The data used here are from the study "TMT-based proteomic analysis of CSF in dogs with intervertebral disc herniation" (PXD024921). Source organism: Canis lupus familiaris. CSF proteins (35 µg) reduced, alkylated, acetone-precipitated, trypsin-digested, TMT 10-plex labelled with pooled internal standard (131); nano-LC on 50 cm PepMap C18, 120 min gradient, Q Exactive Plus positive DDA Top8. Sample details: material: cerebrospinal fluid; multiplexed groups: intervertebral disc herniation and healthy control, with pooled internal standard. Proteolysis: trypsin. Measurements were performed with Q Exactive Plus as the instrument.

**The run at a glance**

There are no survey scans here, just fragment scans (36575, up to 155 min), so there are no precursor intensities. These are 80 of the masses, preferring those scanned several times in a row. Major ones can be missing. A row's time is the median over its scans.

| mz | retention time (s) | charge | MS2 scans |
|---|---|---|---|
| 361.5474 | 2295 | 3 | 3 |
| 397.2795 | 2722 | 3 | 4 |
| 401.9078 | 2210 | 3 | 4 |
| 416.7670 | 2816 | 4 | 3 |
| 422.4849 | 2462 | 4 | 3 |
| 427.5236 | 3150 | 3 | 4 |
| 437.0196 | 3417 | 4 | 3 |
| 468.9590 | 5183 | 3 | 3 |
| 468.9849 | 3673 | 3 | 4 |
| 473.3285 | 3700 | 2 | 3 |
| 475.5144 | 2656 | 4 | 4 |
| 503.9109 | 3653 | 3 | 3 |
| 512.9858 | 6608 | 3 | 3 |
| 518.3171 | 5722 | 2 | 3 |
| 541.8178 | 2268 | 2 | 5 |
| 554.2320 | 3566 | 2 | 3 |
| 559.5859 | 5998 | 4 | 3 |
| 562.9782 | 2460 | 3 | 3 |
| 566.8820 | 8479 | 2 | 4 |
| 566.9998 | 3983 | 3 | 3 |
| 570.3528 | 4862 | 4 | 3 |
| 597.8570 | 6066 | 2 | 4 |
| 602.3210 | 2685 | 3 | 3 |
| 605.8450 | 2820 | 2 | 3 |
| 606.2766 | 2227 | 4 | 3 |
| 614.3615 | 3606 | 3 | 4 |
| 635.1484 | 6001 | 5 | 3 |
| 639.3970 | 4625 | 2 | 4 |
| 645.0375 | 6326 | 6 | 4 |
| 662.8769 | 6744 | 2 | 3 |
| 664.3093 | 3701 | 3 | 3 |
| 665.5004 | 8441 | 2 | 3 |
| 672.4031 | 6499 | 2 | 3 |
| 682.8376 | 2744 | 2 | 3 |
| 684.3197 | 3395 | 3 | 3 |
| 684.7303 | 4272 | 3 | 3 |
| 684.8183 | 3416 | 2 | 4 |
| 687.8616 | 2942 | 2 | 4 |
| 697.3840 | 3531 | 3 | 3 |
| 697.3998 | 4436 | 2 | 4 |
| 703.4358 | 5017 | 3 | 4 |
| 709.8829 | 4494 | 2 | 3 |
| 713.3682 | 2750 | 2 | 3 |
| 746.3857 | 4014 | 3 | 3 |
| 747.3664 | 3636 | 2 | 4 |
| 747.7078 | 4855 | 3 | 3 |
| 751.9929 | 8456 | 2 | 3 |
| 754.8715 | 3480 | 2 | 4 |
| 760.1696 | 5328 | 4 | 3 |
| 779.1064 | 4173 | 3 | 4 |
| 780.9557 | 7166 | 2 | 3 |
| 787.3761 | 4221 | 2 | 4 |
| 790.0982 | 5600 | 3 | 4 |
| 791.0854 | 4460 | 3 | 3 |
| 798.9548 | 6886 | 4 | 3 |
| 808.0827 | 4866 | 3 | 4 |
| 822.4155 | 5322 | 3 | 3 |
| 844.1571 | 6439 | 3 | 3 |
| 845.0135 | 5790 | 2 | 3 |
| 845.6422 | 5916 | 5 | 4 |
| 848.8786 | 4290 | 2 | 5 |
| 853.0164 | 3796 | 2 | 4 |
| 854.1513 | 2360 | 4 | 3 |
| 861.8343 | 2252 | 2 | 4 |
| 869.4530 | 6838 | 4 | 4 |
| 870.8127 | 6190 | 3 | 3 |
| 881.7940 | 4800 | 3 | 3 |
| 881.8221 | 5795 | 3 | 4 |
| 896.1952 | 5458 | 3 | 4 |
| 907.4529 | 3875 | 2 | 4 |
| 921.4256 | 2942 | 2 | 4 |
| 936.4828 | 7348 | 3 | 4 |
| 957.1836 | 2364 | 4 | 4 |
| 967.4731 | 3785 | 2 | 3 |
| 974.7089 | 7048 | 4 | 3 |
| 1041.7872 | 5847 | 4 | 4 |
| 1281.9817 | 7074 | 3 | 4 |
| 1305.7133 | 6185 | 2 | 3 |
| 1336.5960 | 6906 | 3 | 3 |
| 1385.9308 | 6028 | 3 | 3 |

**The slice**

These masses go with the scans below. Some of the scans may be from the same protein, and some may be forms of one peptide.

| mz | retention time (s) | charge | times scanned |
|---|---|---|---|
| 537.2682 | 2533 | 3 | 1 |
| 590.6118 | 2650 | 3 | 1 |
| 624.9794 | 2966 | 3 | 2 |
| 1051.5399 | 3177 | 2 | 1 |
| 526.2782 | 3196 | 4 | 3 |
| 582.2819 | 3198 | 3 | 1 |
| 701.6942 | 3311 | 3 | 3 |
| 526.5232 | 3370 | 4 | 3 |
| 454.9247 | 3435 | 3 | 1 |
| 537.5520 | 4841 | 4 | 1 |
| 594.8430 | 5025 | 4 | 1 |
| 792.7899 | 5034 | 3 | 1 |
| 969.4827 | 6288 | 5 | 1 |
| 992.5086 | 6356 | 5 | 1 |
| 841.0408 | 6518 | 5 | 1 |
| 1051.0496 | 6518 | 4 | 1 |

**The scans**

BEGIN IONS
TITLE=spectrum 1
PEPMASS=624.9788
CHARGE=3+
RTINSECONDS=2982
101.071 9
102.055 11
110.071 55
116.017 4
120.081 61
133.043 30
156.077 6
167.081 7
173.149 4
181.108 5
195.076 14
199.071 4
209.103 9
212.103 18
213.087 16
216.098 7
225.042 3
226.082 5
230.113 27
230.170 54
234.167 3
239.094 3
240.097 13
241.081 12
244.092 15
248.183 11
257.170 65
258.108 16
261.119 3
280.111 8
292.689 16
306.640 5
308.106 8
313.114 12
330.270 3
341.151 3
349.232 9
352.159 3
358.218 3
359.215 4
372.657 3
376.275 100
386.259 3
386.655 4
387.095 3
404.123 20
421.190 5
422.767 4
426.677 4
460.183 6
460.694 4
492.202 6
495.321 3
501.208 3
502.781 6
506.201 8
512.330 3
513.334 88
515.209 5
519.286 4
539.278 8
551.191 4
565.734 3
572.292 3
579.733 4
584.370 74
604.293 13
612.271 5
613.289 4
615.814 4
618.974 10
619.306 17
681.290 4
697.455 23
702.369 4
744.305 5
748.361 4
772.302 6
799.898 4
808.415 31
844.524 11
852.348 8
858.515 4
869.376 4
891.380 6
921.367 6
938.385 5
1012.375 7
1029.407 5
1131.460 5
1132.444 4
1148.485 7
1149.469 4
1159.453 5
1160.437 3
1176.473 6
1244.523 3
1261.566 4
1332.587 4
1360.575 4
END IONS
Interpretation: QEPDRNEC(cam)FLAHK(tmt) (0.99)
Peak labels:
- a1, 101.07
- immonium E, 102.06
- immonium H, 110.07
- immonium F, 120.08
- immonium C(cam), 133.04
- int AH-CO, 181.11
- int AH, 209.10
- int PD, 213.09
- int NE-CO, 216.10
- int NE-H2O, 226.08
- a2, 230.11
- whole tag, 230.17
- b2-H2O, 240.10
- b2-NH3, 241.08
- int NE, 244.09
- y2++, 257.17
- b2, 258.11
- int C(cam)F-CO, 280.11
- y3++, 292.69
- int C(cam)F, 308.11
- y4++, 349.23
- y1, 376.28
- int NEC(cam), 404.12
- int C(cam)FL, 421.19
- y5++, 422.77
- b7-NH3++, 426.68
- y2-H2O, 495.32
- y6++, 502.78
- b8-H2O++, 506.20
- y2, 513.33
- b8++, 515.21
- y11+++, 539.28
- int NEC(cam)F, 551.19
- b9-H2O++, 579.73
- y3, 584.37
- int PDRNE, 612.27
- y8-NH3++, 615.81
- parent-H2O+++, 618.97
- parent-NH3+++, 619.31
- y4, 697.46
- y9++, 702.37
- int PDRNEC(cam), 772.30
- y11-NH3++, 799.90
- y11++, 808.42
- y5, 844.52
- b7-NH3, 852.35
- b7, 869.38
- b8-NH3, 1012.38
- b8, 1029.41
- a9, 1148.49
- b9-NH3, 1159.45
- b9, 1176.47

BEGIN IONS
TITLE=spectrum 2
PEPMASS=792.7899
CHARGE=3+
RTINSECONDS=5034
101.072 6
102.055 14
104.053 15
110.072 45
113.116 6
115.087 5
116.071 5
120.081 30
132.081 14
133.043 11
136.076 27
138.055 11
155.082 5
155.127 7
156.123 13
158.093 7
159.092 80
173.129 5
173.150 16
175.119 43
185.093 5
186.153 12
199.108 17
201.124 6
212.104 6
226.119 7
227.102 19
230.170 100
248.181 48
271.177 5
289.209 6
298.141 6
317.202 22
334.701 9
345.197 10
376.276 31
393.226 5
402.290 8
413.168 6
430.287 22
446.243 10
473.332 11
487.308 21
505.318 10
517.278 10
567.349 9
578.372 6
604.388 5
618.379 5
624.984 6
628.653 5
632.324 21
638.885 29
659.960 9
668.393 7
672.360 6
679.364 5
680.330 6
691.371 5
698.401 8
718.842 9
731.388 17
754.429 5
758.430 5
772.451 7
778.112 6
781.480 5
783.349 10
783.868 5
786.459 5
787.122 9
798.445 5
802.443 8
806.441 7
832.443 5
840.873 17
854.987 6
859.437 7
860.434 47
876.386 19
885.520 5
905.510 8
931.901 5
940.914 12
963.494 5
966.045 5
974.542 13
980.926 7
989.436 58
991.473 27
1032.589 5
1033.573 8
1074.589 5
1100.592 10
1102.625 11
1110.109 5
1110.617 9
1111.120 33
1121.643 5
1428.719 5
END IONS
Interpretation: (tmt)-SLHTLFGDK(tmt)LC(cam)TVASLR (0.99)
Peak labels:
- immonium H, 110.07
- immonium F, 120.08
- immonium C(cam), 133.04
- y1-NH3, 158.09
- y1, 175.12
- whole tag, 230.17
- y2-NH3, 271.18
- a1, 289.21
- b1, 317.20
- b4++, 334.70
- a2, 402.29
- b2, 430.29
- b3, 567.35
- y9++, 638.89
- b4, 668.39
- b5, 781.48
- parent-NH3+++, 787.12
- y12++, 798.45
- y13++, 854.99
- y14++, 905.51
- b13++, 966.05
- b8, 1100.59

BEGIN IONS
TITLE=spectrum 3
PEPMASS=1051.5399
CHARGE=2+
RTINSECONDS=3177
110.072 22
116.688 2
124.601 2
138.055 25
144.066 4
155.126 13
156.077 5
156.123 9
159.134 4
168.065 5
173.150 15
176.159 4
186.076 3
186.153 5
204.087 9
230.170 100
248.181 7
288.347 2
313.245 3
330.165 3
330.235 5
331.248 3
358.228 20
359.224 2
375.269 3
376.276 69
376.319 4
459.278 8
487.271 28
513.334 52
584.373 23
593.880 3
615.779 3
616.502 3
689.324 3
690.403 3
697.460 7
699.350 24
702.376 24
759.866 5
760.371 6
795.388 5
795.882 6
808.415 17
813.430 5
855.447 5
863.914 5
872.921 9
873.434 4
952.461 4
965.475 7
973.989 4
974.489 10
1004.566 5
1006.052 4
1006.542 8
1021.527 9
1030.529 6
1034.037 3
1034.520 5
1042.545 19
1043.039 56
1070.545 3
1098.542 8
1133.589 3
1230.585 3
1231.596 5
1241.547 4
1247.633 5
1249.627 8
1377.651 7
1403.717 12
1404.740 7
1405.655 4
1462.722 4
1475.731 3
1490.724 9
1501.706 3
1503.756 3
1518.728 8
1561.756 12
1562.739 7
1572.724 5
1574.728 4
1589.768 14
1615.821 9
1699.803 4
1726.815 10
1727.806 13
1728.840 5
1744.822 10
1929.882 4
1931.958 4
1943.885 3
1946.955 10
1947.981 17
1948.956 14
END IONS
Compared with scan 1, this peptide measures about 229.15 Da heavier. The peaks in common include that scan's y1, y2, y3, y4, y9++ and y11++. Moved by the same mass: scan 1's b7 to 1098.54.
Interpretation: (tmt)-QEPDRNEC(cam)FLAHK(tmt) (0.90)
Peak labels:
- immonium H, 110.07
- whole tag, 230.17
- a1, 330.24
- b1, 358.23
- y1, 376.28
- a2, 459.28
- b2, 487.27
- y2, 513.33
- y3, 584.37
- y4, 697.46
- b4, 699.35
- y9++, 702.38
- b10++, 759.87
- b10++ iso1, 760.37
- b11++, 795.39
- y11++, 808.42
- b5, 855.45
- b12++, 863.91
- y12++, 872.92
- b6-NH3, 952.46
- y6, 1004.57
- parent-H2O++, 1042.55
- parent-NH3++, 1043.04
- a7, 1070.55
- b7, 1098.54
- y7, 1133.59
- b8-NH3, 1241.55
- y8, 1247.63
- a9, 1377.65
- y9, 1403.72
- b9, 1405.66
- a10, 1490.72
- b10-NH3, 1501.71
- b10, 1518.73
- a11, 1561.76
- b11-NH3, 1572.72
- b11, 1589.77
- y11, 1615.82
- b12, 1726.82
- y12-NH3, 1727.81

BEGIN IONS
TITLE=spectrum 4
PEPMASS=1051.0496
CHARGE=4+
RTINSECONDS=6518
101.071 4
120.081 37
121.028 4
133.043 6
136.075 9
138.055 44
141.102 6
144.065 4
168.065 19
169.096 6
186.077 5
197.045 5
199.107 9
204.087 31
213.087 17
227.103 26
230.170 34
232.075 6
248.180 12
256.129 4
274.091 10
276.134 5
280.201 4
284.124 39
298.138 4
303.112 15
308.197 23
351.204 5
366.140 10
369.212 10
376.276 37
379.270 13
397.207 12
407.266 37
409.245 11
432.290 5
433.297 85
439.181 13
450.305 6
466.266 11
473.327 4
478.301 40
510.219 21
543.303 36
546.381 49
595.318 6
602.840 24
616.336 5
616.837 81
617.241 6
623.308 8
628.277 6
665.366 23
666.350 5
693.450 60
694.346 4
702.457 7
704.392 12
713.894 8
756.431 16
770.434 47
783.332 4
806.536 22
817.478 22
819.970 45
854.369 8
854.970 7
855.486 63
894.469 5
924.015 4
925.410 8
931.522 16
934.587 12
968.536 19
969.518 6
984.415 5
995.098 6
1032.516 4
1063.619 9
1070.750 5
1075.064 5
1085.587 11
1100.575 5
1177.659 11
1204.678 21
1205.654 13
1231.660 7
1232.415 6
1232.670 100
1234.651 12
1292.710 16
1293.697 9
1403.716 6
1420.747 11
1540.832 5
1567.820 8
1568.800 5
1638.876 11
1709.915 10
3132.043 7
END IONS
Interpretation: (tmt)-K(tmt)DDNPGFPPLVAPEPDALC(cam)AAFQDNEQLFLGK(tmt) (0.99)
Peak labels:
- immonium Q, 101.07
- immonium F, 120.08
- immonium C(cam), 133.04
- int AP-CO, 141.10
- int AP, 169.10
- int PE-CO, 199.11
- int PD, 213.09
- int PE, 227.10
- whole tag, 230.17
- int C(cam)A, 232.08
- int FQ, 276.13
- int PDA, 284.12
- int APE, 298.14
- int C(cam)AA, 303.11
- int PPL, 308.20
- y1, 376.28
- int VAPE, 397.21
- int PPLV, 407.27
- b3++, 409.25
- y2, 433.30
- int PEPD, 439.18
- b4++, 466.27
- int PPLVA, 478.30
- int PEPDA, 510.22
- b6++, 543.30
- y3, 546.38
- b7++, 616.84
- int PEPDAL, 623.31
- int PDALC(cam)A, 628.28
- b8++, 665.37
- y4, 693.45
- b2, 702.46
- b9++, 713.89
- b10++, 770.43
- y5, 806.54
- b3, 817.48
- b11++, 819.97
- b12++, 855.49
- b4, 931.52
- y6, 934.59
- b14++, 968.54
- y7, 1063.62
- b6, 1085.59
- y8, 1177.66
- a7, 1204.68
- b7, 1232.67
- y9, 1292.71
- y10-NH3, 1403.72
- y10, 1420.75
- y11, 1567.82
- y12, 1638.88
- y13, 1709.92

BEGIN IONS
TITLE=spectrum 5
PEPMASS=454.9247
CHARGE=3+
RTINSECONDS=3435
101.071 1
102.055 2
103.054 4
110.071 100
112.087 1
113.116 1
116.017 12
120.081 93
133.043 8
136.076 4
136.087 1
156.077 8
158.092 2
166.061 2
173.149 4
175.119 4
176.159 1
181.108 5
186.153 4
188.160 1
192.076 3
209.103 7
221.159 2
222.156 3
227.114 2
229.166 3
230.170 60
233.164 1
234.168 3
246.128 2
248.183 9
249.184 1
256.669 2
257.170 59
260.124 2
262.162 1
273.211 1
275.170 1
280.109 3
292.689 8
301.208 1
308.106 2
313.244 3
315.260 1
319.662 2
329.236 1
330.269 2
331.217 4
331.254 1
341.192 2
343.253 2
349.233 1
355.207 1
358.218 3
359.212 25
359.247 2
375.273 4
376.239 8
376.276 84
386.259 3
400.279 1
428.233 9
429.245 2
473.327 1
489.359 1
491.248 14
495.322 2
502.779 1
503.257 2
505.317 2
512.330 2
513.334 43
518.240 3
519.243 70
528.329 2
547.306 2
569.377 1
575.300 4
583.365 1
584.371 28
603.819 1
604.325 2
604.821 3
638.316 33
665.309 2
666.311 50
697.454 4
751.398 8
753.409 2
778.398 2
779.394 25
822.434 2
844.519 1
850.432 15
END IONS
Compared with scan 1, this peptide measures about 510.16 Da lighter. Recurring here: that scan's y2, y2++, y3, y3++, y4, y4++, y5 and y6++. Shifted by that mass: scan 1's b7 to 359.21 (b1 here), b8 to 519.24 (b2 here), b9 to 666.31 (b3 here).
Interpretation: (tmt)-EC(cam)FLAHK(tmt) (0.99)
Peak labels:
- immonium E, 102.06
- immonium H, 110.07
- immonium F, 120.08
- immonium C(cam), 133.04
- int AH-CO, 181.11
- int AH, 209.10
- whole tag, 230.17
- y2++, 257.17
- int C(cam)F-CO, 280.11
- y3++, 292.69
- int C(cam)F, 308.11
- a1, 331.22
- y4++, 349.23
- b1, 359.21
- y1-NH3, 359.25
- y1, 376.28
- a2, 491.25
- y2-H2O, 495.32
- y6++, 502.78
- y2, 513.33
- b2, 519.24
- y3, 584.37
- a3, 638.32
- b3, 666.31
- y4, 697.45
- a4, 751.40
- b4, 779.39
- a5, 822.43
- y5, 844.52
- b5, 850.43

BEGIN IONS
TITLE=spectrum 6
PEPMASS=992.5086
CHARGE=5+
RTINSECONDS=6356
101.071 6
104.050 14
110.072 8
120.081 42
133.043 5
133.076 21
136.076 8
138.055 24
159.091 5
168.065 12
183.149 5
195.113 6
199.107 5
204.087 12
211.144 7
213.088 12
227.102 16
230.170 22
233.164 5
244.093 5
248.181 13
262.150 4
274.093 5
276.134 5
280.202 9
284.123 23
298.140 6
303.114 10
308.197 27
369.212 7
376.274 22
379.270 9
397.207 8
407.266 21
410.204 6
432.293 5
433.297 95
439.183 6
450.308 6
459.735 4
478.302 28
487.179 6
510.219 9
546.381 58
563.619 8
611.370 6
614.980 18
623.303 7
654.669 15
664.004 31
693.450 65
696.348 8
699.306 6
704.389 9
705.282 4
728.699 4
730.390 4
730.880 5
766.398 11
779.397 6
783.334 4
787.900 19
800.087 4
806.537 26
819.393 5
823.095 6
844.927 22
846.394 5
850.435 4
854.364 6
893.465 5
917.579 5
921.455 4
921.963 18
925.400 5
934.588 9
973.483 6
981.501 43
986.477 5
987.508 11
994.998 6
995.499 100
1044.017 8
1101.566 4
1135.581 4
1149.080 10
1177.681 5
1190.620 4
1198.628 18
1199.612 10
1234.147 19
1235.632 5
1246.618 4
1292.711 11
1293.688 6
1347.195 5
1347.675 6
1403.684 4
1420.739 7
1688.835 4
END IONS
Compared with scan 4, this peptide measures about 757.34 Da heavier. The peaks in common include that scan's y1, y2, y3, y4, y5, y6, y8 and y9. Shifted by that mass, divided by the ion's charge: that scan's b3++ to 787.90 (b9++ here), b4 to 1688.84 (b10 here), b4++ to 844.93 (b10++ here), b6++ to 921.96 (b12++ here), b7++ to 995.50 (b13++ here).
Interpretation: (tmt)-EC(cam)FLAHK(tmt)DDNPGFPPLVAPEPDALC(cam)AAFQDNEQLFLGK(tmt) (0.99)
Peak labels:
- immonium Q, 101.07
- immonium H, 110.07
- immonium F, 120.08
- immonium C(cam), 133.04
- int PL-CO, 183.15
- int PP, 195.11
- int PE-CO, 199.11
- int PL, 211.14
- int PD, 213.09
- int PE, 227.10
- whole tag, 230.17
- int QD, 244.09
- int FQ, 276.13
- int PDA, 284.12
- int APE, 298.14
- int C(cam)AA, 303.11
- int PPL, 308.20
- y1, 376.27
- int VAPE, 397.21
- int PPLV, 407.27
- y2, 433.30
- int PEPD, 439.18
- int PPLVA, 478.30
- int QDNE, 487.18
- int PEPDA, 510.22
- y3, 546.38
- b10+++, 563.62
- b12+++, 614.98
- int PEPDAL, 623.30
- b13+++, 664.00
- y4, 693.45
- b14+++, 696.35
- b15+++, 728.70
- b8++, 730.39
- b16+++, 766.40
- b4, 779.40
- b9++, 787.90
- y5, 806.54
- b18+++, 823.10
- b10++, 844.93
- b5, 850.44
- b11++, 893.47
- y6-NH3, 917.58
- b12++, 921.96
- y6, 934.59
- b13-H2O++, 986.48
- b6, 987.51
- b13++, 995.50
- b14++, 1044.02
- b16++, 1149.08
- y8, 1177.68
- b17++, 1198.63
- b18++, 1234.15
- y20++, 1246.62
- y9, 1292.71
- b20++, 1347.20
- b10, 1688.84

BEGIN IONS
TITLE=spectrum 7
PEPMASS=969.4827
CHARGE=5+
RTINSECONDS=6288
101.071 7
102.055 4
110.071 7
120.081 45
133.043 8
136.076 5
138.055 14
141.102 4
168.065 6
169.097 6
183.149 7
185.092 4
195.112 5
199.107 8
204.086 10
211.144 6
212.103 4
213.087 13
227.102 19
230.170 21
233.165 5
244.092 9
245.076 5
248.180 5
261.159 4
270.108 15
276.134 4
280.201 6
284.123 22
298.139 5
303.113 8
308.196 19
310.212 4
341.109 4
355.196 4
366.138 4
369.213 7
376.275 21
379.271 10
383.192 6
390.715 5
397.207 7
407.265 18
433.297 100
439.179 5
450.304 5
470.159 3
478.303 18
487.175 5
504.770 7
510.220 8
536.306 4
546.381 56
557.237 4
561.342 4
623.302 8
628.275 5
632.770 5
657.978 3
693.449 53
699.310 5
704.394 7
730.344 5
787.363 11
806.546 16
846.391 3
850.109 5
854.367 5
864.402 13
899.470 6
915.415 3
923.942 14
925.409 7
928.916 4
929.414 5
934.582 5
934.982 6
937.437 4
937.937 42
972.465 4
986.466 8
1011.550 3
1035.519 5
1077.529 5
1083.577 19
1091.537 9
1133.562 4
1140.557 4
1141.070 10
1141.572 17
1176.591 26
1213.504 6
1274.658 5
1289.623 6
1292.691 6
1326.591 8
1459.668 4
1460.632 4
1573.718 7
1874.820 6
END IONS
Relative to scan 6, the neutral mass is about 115.13 Da lighter. Shared peaks include that scan's y1, y2, y3, y4, y5, y6 and y9. Moved by the same mass, divided by the ion's charge: that scan's b9++ to 730.34 (b10++ here), b10 to 1573.72 (b11 here), b10++ to 787.36 (b11++ here), b12++ to 864.40 (b13++ here), b13++ to 937.94 (b14++ here).
Interpretation: NEC(cam)FLAHK(tmt)DDNPGFPPLVAPEPDALC(cam)AAFQDNEQLFLGK(tmt) (0.90)
Peak labels:
- immonium Q, 101.07
- immonium E, 102.06
- immonium H, 110.07
- immonium F, 120.08
- immonium C(cam), 133.04
- int AP-CO, 141.10
- int AP, 169.10
- int PL-CO, 183.15
- int PD-CO, 185.09
- int PP, 195.11
- int PE-CO, 199.11
- int PL, 211.14
- int NP, 212.10
- int PD, 213.09
- int PE, 227.10
- whole tag, 230.17
- int FL-CO, 233.17
- b2, 244.09
- int FL, 261.16
- int FQ, 276.13
- int PDA, 284.12
- int APE, 298.14
- int C(cam)AA, 303.11
- int PPL, 308.20
- int PLV, 310.21
- y1, 376.28
- int VAPE, 397.21
- int PPLV, 407.27
- y2, 433.30
- int PEPD, 439.18
- int PPLVA, 478.30
- int QDNE, 487.18
- int PEPDA, 510.22
- y3, 546.38
- int PDALC(cam), 557.24
- int PEPDAL, 623.30
- int PDALC(cam)A, 628.28
- b15+++, 657.98
- y4, 693.45
- b10++, 730.34
- b11++, 787.36
- y5, 806.55
- b7-H2O, 854.37
- b13++, 864.40
- b14-H2O++, 928.92
- b14-NH3++, 929.41
- y6, 934.58
- b14++, 937.94
- b15++, 986.47
- b17++, 1091.54
- y18++, 1133.56
- b18++, 1141.07
- b18++ iso1, 1141.57
- b19++, 1176.59
- b21++, 1289.62
- y9, 1292.69
- b10, 1459.67
- b11, 1573.72

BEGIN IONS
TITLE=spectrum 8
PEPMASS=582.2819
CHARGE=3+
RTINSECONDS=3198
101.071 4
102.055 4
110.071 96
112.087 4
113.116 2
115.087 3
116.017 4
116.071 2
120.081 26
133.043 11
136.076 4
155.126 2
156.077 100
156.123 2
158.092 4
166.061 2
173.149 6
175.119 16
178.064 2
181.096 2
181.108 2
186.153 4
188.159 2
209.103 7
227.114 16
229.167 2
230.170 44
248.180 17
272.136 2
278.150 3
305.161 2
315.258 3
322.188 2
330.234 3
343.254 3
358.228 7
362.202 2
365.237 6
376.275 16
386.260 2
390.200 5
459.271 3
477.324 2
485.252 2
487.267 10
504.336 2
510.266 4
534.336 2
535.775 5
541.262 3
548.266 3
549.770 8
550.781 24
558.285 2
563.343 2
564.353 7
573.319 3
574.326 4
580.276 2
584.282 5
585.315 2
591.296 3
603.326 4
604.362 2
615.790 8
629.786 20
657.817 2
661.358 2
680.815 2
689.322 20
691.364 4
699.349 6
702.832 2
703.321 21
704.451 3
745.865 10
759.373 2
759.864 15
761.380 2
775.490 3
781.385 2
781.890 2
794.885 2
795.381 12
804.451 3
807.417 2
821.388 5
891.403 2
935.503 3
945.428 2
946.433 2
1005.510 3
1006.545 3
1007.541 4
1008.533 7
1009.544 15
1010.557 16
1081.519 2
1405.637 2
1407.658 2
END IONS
Compared with scan 3, this peptide measures about 357.24 Da lighter. Recurring here: scan 3's b1, b2, b4, b9, b10++ and b11++.
Interpretation: (tmt)-QEPDRNEC(cam)FLAH (0.99)
Peak labels:
- immonium Q, 101.07
- immonium E, 102.06
- immonium H, 110.07
- immonium R-NH3, 112.09
- immonium F, 120.08
- immonium C(cam), 133.04
- y1, 156.08
- y2-H2O, 209.10
- y2, 227.11
- whole tag, 230.17
- int DR, 272.14
- y3-H2O, 322.19
- a1, 330.23
- b1, 358.23
- a2, 459.27
- b6++, 485.25
- b2, 487.27
- b7-NH3++, 541.26
- b7++, 549.77
- b8++, 629.79
- b4, 699.35
- b9++, 703.32
- b10++, 759.86
- b11++, 795.38
- b7-NH3, 1081.52
- b9, 1405.64

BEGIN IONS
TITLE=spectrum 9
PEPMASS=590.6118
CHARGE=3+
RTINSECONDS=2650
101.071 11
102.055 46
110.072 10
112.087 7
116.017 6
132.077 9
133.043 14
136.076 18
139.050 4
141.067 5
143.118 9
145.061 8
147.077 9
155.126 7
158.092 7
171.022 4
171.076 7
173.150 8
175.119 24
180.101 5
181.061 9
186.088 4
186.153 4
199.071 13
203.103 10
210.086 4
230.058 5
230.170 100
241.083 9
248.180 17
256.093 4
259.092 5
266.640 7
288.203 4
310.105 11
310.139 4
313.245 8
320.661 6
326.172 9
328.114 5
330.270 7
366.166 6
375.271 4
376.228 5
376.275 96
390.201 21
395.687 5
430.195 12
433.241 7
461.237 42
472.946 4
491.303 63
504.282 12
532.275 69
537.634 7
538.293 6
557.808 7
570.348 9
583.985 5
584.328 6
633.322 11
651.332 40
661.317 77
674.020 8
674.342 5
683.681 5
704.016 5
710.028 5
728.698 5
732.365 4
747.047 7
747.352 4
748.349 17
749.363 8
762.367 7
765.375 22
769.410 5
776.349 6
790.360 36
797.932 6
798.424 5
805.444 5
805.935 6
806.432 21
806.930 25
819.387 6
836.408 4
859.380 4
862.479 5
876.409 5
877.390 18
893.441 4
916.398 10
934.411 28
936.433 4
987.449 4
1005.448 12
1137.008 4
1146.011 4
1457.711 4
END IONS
Interpretation: (tmt)-C(cam)AAEESGANC(cam)DK(tmt) (0.99)
Peak labels:
- immonium E, 102.06
- immonium C(cam), 133.04
- int SG, 145.06
- int AN-CO, 158.09
- int AN, 186.09
- whole tag, 230.17
- int EE-H2O, 241.08
- int EE, 259.09
- y3++, 326.17
- y1, 376.28
- b1, 390.20
- a2, 433.24
- b2, 461.24
- y2, 491.30
- a3, 504.28
- b3, 532.28
- y3-H2O, 633.32
- y3, 651.33
- b4, 661.32
- y4-NH3, 748.35
- a5, 762.37
- y4, 765.38
- b5, 790.36
- y5-NH3, 819.39
- y5, 836.41
- b6-H2O, 859.38
- y6-NH3, 876.41
- b6, 877.39
- y6, 893.44
- b7-H2O, 916.40
- b7, 934.41
- b8-H2O, 987.45
- b8, 1005.45

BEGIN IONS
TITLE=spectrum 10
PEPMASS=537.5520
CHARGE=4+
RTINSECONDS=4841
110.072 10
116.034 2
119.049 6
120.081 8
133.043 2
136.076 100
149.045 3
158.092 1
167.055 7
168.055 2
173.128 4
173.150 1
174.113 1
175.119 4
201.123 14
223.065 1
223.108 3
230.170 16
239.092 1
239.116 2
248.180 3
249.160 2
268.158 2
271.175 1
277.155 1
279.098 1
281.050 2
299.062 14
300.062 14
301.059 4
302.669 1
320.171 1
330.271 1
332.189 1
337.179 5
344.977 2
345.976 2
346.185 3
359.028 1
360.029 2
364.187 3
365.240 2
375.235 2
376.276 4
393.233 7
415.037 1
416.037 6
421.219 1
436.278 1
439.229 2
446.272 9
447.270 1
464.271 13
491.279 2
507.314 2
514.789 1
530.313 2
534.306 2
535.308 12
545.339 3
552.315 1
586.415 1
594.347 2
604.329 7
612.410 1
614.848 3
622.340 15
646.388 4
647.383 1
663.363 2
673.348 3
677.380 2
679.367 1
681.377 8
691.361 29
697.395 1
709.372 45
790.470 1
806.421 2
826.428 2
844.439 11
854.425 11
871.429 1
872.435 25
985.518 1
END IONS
Relative to scan 2, the neutral mass is about 229.17 Da lighter. Recurring here: scan 2's y1. Shifted by that mass: scan 2's b2 to 201.12, b4 to 439.23, b5 to 552.32, b8 to 871.43.
Interpretation: SLHTLFGDK(tmt)LC(cam)TVASLR (0.99)
Peak labels:
- immonium H, 110.07
- immonium F, 120.08
- immonium C(cam), 133.04
- y1-NH3, 158.09
- a2, 173.13
- y1, 175.12
- b2, 201.12
- whole tag, 230.17
- y2-NH3, 271.18
- b3-H2O, 320.17
- y3, 375.24
- b4-H2O, 421.22
- b4, 439.23
- y4, 446.27
- b5-H2O, 534.31
- y5, 545.34
- b5, 552.32
- b9++, 614.85
- y6, 646.39
- b6-H2O, 681.38
- y7, 806.42
- b8, 871.43

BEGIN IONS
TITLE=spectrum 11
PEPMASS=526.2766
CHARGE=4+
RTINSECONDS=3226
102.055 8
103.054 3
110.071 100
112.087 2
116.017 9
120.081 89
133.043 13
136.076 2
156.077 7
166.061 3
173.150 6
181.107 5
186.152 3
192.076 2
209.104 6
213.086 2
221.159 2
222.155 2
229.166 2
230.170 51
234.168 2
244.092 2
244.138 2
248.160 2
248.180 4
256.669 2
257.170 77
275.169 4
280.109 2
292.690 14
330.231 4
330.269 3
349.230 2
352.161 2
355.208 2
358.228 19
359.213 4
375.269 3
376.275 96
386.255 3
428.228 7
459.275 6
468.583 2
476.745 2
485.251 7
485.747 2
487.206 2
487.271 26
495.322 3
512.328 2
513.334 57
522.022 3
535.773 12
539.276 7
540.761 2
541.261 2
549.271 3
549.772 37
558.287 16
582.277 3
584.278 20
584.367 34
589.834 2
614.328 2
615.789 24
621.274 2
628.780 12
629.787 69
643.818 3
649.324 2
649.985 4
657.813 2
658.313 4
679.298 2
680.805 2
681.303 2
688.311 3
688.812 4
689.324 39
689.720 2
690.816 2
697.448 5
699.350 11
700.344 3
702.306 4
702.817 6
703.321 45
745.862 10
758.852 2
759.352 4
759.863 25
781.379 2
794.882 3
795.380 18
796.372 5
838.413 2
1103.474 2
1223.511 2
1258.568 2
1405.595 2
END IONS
The same neutral mass as scan 3, at another charge. Shared peaks include that scan's b2, b4, b10++, b11++, y1, y2, y3 and y4.
Interpretation: (tmt)-QEPDRNEC(cam)FLAHK(tmt) (0.99)
Peak labels:
- immonium E, 102.06
- immonium H, 110.07
- immonium R-NH3, 112.09
- immonium F, 120.08
- immonium C(cam), 133.04
- int AH-CO, 181.11
- int AH, 209.10
- int PD, 213.09
- whole tag, 230.17
- int NE, 244.09
- y2++, 257.17
- y3++, 292.69
- a1, 330.23
- y4++, 349.23
- b1, 358.23
- y1, 376.28
- b5++, 428.23
- a2, 459.28
- y9+++, 468.58
- b6++, 485.25
- b2, 487.27
- y2-H2O, 495.32
- y2, 513.33
- parent-NH3++++, 522.02
- y11+++, 539.28
- b7-H2O++, 540.76
- b7-NH3++, 541.26
- b7++, 549.77
- y3, 584.37
- b8-NH3++, 621.27
- b8++, 629.79
- y4, 697.45
- b4, 699.35
- b9++, 703.32
- b10++, 759.86
- b11++, 795.38
- b8, 1258.57

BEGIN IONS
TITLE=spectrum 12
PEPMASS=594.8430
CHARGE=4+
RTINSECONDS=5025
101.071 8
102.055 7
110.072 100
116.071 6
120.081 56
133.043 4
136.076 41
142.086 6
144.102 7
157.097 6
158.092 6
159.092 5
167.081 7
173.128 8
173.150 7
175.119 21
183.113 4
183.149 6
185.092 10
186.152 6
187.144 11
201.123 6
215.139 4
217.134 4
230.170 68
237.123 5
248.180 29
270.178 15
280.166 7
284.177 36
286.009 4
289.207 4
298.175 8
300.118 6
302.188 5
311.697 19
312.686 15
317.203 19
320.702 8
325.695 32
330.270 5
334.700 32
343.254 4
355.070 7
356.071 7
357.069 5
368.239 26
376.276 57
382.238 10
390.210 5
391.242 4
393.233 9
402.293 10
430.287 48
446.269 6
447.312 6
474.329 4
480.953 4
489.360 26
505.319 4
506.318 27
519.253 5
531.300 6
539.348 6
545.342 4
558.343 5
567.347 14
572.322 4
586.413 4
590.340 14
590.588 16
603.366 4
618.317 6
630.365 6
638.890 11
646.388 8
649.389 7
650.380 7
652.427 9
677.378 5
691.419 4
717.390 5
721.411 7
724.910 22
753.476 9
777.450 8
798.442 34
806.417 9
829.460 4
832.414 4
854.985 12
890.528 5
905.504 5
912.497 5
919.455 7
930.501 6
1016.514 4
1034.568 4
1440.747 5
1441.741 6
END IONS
Same neutral mass as scan 2, at another charge and at about the same time. Recurring here: scan 2's b2, b3, b4++, y1, y9++, y12++, y13++ and y14++.
Interpretation: (tmt)-SLHTLFGDK(tmt)LC(cam)TVASLR (0.99)
Peak labels:
- immonium H, 110.07
- immonium F, 120.08
- immonium C(cam), 133.04
- y1-NH3, 158.09
- int TV-CO, 173.13
- y1, 175.12
- int TV-H2O, 183.11
- int TL-CO, 187.14
- int TV, 201.12
- int TL, 215.14
- whole tag, 230.17
- b3++, 284.18
- a1, 289.21
- b1, 317.20
- b4-H2O++, 325.70
- b4++, 334.70
- b5-H2O++, 382.24
- b5++, 391.24
- a2, 402.29
- b2, 430.29
- y4, 446.27
- a3, 539.35
- y5, 545.34
- b3, 567.35
- parent-H2O++++, 590.34
- parent-NH3++++, 590.59
- y9-NH3++, 630.37
- y9++, 638.89
- y6, 646.39
- b4-H2O, 650.38
- int FGDK(tmt), 677.38
- y11++, 724.91
- b10-NH3++, 777.45
- y12++, 798.44
- y7, 806.42
- y13++, 854.99
- y14++, 905.50

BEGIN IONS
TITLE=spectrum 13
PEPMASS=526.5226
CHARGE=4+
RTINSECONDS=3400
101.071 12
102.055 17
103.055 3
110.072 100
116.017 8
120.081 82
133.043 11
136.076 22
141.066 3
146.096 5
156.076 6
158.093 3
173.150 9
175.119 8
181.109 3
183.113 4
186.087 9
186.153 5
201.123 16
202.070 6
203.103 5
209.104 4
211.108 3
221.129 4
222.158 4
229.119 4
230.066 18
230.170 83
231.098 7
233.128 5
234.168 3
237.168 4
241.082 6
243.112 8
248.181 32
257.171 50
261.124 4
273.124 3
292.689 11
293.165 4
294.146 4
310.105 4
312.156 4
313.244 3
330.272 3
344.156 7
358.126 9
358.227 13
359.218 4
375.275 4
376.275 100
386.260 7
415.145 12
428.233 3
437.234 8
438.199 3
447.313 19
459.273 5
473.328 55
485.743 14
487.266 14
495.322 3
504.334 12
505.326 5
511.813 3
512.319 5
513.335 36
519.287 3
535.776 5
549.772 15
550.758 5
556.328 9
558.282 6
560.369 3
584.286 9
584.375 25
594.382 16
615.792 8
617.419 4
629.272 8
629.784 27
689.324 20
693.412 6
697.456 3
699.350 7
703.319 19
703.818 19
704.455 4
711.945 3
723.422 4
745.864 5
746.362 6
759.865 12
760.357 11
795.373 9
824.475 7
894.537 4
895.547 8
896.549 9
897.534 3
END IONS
Against scan 11, the neutral mass is about 0.98 Da heavier. The peaks in common include that scan's b4, b5++, y1, y2, y2++, y3, y3++ and y4. Shifted by that mass, divided by the ion's charge: that scan's b6++ to 485.74, b9++ to 703.82, b10++ to 760.36.
Interpretation: (tmt)-QEPDRN(deam)EC(cam)FLAHK(tmt) (0.60) / (tmt)-QEPDRNEC(cam)FLAHK(tmt) isolated at M+1 (0.25)
Peak labels (top candidate):
- immonium Q, 101.07
- immonium E, 102.06
- immonium H, 110.07
- immonium F, 120.08
- immonium C(cam), 133.04
- whole tag, 230.17
- y2++, 257.17
- y3++, 292.69
- b1, 358.23
- y1, 376.28
- b5++, 428.23
- a2, 459.27
- b6++, 485.74
- b2, 487.27
- y2-H2O, 495.32
- y2, 513.34
- a3, 556.33
- y3, 584.38
- y4, 697.46
- b4, 699.35
- b9++, 703.82
- b10++, 760.36

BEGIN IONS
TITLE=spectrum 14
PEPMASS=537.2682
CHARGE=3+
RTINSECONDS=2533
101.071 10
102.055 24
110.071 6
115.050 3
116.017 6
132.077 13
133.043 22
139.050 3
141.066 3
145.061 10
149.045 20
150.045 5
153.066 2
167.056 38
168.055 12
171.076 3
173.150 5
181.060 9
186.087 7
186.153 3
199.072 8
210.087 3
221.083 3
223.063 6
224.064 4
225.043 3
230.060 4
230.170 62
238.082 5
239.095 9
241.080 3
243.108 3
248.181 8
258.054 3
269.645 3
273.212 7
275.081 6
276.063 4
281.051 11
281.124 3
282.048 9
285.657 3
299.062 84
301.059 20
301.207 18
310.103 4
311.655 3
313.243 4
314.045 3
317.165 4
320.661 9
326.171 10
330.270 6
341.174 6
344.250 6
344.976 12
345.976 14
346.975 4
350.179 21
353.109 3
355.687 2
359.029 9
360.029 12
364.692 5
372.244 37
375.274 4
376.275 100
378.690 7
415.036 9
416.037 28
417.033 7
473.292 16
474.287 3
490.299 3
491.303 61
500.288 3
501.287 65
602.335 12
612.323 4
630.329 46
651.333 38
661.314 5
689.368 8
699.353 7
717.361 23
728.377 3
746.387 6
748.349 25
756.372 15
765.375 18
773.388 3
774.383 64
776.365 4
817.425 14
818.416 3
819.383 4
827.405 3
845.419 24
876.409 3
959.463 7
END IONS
Compared with scan 9, this peptide measures about 160.03 Da lighter. Recurring here: scan 9's y1, y2, y3, y3++ and y4. Shifted by that mass: scan 9's b2 to 301.21 (b1 here), b3 to 372.24 (b2 here), b4 to 501.29 (b3 here), b5 to 630.33 (b4 here), b6 to 717.36 (b5 here).
Interpretation: (tmt)-AAEESGANC(cam)DK(tmt) (0.99)
Peak labels:
- immonium E, 102.06
- immonium C(cam), 133.04
- int SG, 145.06
- int AN, 186.09
- whole tag, 230.17
- int GAN, 243.11
- a1, 273.21
- int NC(cam), 275.08
- int C(cam)D, 276.06
- b1, 301.21
- y3-H2O++, 317.17
- y3++, 326.17
- a2, 344.25
- b2, 372.24
- y1, 376.28
- a3, 473.29
- y2, 491.30
- b3, 501.29
- a4, 602.34
- b4-H2O, 612.32
- b4, 630.33
- y3, 651.33
- a5, 689.37
- b5-H2O, 699.35
- b5, 717.36
- a6, 746.39
- y4-NH3, 748.35
- b6-H2O, 756.37
- y4, 765.38
- b6, 774.38
- a7, 817.43
- y5-NH3, 819.38
- b7-H2O, 827.41
- b7, 845.42
- y6-NH3, 876.41
- b8, 959.46

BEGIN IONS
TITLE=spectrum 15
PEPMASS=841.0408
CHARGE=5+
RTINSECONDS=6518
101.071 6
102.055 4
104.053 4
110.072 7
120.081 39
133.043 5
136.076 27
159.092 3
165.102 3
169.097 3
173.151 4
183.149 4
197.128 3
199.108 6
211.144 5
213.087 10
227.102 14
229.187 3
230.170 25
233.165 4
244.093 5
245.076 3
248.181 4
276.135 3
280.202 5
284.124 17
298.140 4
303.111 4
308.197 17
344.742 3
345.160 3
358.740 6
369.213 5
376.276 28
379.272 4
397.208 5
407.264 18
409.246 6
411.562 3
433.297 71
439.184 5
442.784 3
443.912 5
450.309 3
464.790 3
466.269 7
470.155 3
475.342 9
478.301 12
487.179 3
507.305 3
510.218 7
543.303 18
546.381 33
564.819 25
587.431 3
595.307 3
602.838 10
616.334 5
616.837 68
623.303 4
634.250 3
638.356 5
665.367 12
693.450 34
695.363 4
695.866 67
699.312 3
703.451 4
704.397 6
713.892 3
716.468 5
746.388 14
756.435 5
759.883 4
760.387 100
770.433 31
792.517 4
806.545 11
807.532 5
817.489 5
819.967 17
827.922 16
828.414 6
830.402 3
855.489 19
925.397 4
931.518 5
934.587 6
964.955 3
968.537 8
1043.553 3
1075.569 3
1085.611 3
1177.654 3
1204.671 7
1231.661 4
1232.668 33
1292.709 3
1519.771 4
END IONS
Same neutral mass as scan 4, at another charge and at about the same time. The peaks in common include that scan's b14++, y1, y2, y3, y4, y5, y6 and y9.
Interpretation: (tmt)-K(tmt)DDNPGFPPLVAPEPDALC(cam)AAFQDNEQLFLGK(tmt) (0.99)
Peak labels:
- immonium Q, 101.07
- immonium E, 102.06
- immonium F, 120.08
- immonium C(cam), 133.04
- int AP, 169.10
- int PL-CO, 183.15
- int PE-CO, 199.11
- int PL, 211.14
- int PD, 213.09
- int PE, 227.10
- whole tag, 230.17
- int QD, 244.09
- int FQ, 276.14
- int PDA, 284.12
- int APE, 298.14
- int C(cam)AA, 303.11
- int PPL, 308.20
- int ALC(cam), 345.16
- y1, 376.28
- int VAPE, 397.21
- int PPLV, 407.26
- b3++, 409.25
- y2, 433.30
- int PEPD, 439.18
- b4++, 466.27
- int PPLVA, 478.30
- int QDNE, 487.18
- int PEPDA, 510.22
- b6++, 543.30
- y3, 546.38
- b1, 587.43
- b7++, 616.84
- int PEPDAL, 623.30
- b8++, 665.37
- y4, 693.45
- b9++, 713.89
- b10++, 770.43
- y5, 806.55
- b3, 817.49
- b11++, 819.97
- b12++, 855.49
- b4, 931.52
- y6, 934.59
- b14++, 968.54
- b6, 1085.61
- a7, 1204.67
- b7, 1232.67
- y9, 1292.71

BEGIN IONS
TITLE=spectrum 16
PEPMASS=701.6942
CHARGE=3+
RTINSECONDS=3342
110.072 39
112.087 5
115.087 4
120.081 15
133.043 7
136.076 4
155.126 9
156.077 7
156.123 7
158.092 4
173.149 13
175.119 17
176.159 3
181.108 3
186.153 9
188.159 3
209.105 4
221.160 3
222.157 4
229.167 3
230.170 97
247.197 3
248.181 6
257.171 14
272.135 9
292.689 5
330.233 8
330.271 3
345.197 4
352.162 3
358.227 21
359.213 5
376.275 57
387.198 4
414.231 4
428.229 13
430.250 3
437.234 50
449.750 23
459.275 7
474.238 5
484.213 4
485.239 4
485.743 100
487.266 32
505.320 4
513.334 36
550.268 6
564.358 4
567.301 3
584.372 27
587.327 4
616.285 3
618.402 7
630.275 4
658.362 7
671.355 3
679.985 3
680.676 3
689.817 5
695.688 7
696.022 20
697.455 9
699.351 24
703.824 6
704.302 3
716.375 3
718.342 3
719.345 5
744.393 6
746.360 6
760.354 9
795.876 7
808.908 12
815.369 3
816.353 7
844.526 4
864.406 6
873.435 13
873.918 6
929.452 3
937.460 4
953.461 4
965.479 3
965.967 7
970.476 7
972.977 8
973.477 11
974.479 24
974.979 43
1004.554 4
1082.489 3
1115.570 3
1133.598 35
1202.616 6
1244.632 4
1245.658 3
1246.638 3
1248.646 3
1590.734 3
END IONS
Compared with scan 11, the neutral mass is about 0.98 Da heavier. The peaks in common include scan 11's b4, b5++, y1, y2, y2++, y3, y3++ and y4. Shifted by that mass, divided by the ion's charge: scan 11's b6++ to 485.74, b7++ to 550.27, b8++ to 630.28, b9++ to 703.82, b10++ to 760.35.
Interpretation: (tmt)-QEPDRN(deam)EC(cam)FLAHK(tmt) (0.99)
Peak labels:
- immonium H, 110.07
- immonium R-NH3, 112.09
- immonium F, 120.08
- immonium C(cam), 133.04
- int AH-CO, 181.11
- int AH, 209.11
- whole tag, 230.17
- y2++, 257.17
- int DR, 272.14
- y3++, 292.69
- a1, 330.23
- b1, 358.23
- y1, 376.28
- b5++, 428.23
- a2, 459.28
- int PDRN(deam), 484.21
- b6++, 485.74
- b2, 487.27
- y2, 513.33
- b7++, 550.27
- y7++, 567.30
- y3, 584.37
- b8++, 630.28
- a4, 671.36
- parent-H2O+++, 695.69
- parent-NH3+++, 696.02
- y4, 697.46
- b4, 699.35
- b9++, 703.82
- b10++, 760.35
- b11++, 795.88
- y11++, 808.91
- y5, 844.53
- b12++, 864.41
- y12++, 873.44
- b6-NH3, 953.46
- b6, 970.48
- y6, 1004.55
- b7-NH3, 1082.49
- y7-H2O, 1115.57
- y7, 1133.60
- b11, 1590.73

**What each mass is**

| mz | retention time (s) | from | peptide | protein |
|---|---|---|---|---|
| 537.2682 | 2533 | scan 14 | (tmt)-AAEESGANC(cam)DK(tmt) | ALB |
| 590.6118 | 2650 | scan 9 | (tmt)-C(cam)AAEESGANC(cam)DK(tmt) | ALB |
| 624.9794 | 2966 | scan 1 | QEPDRNEC(cam)FLAHK(tmt) | ALB |
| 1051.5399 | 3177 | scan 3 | (tmt)-QEPDRNEC(cam)FLAHK(tmt) | ALB |
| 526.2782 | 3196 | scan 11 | (tmt)-QEPDRNEC(cam)FLAHK(tmt) | ALB |
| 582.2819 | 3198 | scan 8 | (tmt)-QEPDRNEC(cam)FLAH | ALB |
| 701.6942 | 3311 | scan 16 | (tmt)-QEPDRN(deam)EC(cam)FLAHK(tmt) | ALB |
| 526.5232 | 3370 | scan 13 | (tmt)-QEPDRN(deam)EC(cam)FLAHK(tmt) (uncertain) | ALB |
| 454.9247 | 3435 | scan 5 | (tmt)-EC(cam)FLAHK(tmt) | ALB |
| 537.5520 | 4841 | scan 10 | SLHTLFGDK(tmt)LC(cam)TVASLR | ALB |
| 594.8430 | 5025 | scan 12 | (tmt)-SLHTLFGDK(tmt)LC(cam)TVASLR | ALB |
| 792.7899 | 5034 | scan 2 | (tmt)-SLHTLFGDK(tmt)LC(cam)TVASLR | ALB |
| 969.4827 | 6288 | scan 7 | NEC(cam)FLAHK(tmt)DDNPGFPPLVAPEPDALC(cam)AAFQDNEQLFLGK(tmt) | ALB |
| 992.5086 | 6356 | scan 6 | (tmt)-EC(cam)FLAHK(tmt)DDNPGFPPLVAPEPDALC(cam)AAFQDNEQLFLGK(tmt) | ALB |
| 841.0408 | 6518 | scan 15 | (tmt)-K(tmt)DDNPGFPPLVAPEPDALC(cam)AAFQDNEQLFLGK(tmt) | ALB |
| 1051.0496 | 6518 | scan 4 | (tmt)-K(tmt)DDNPGFPPLVAPEPDALC(cam)AAFQDNEQLFLGK(tmt) | ALB |

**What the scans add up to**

- Scans 1, 2, 3, 4, 5, 6, 7, 8, 9, 10, 11, 12, 13, 14, 15 and 16: 9 peptides of Albumin (ALB, P49822). These scans cover residues 77-105 and 118-161 of its 608 residues.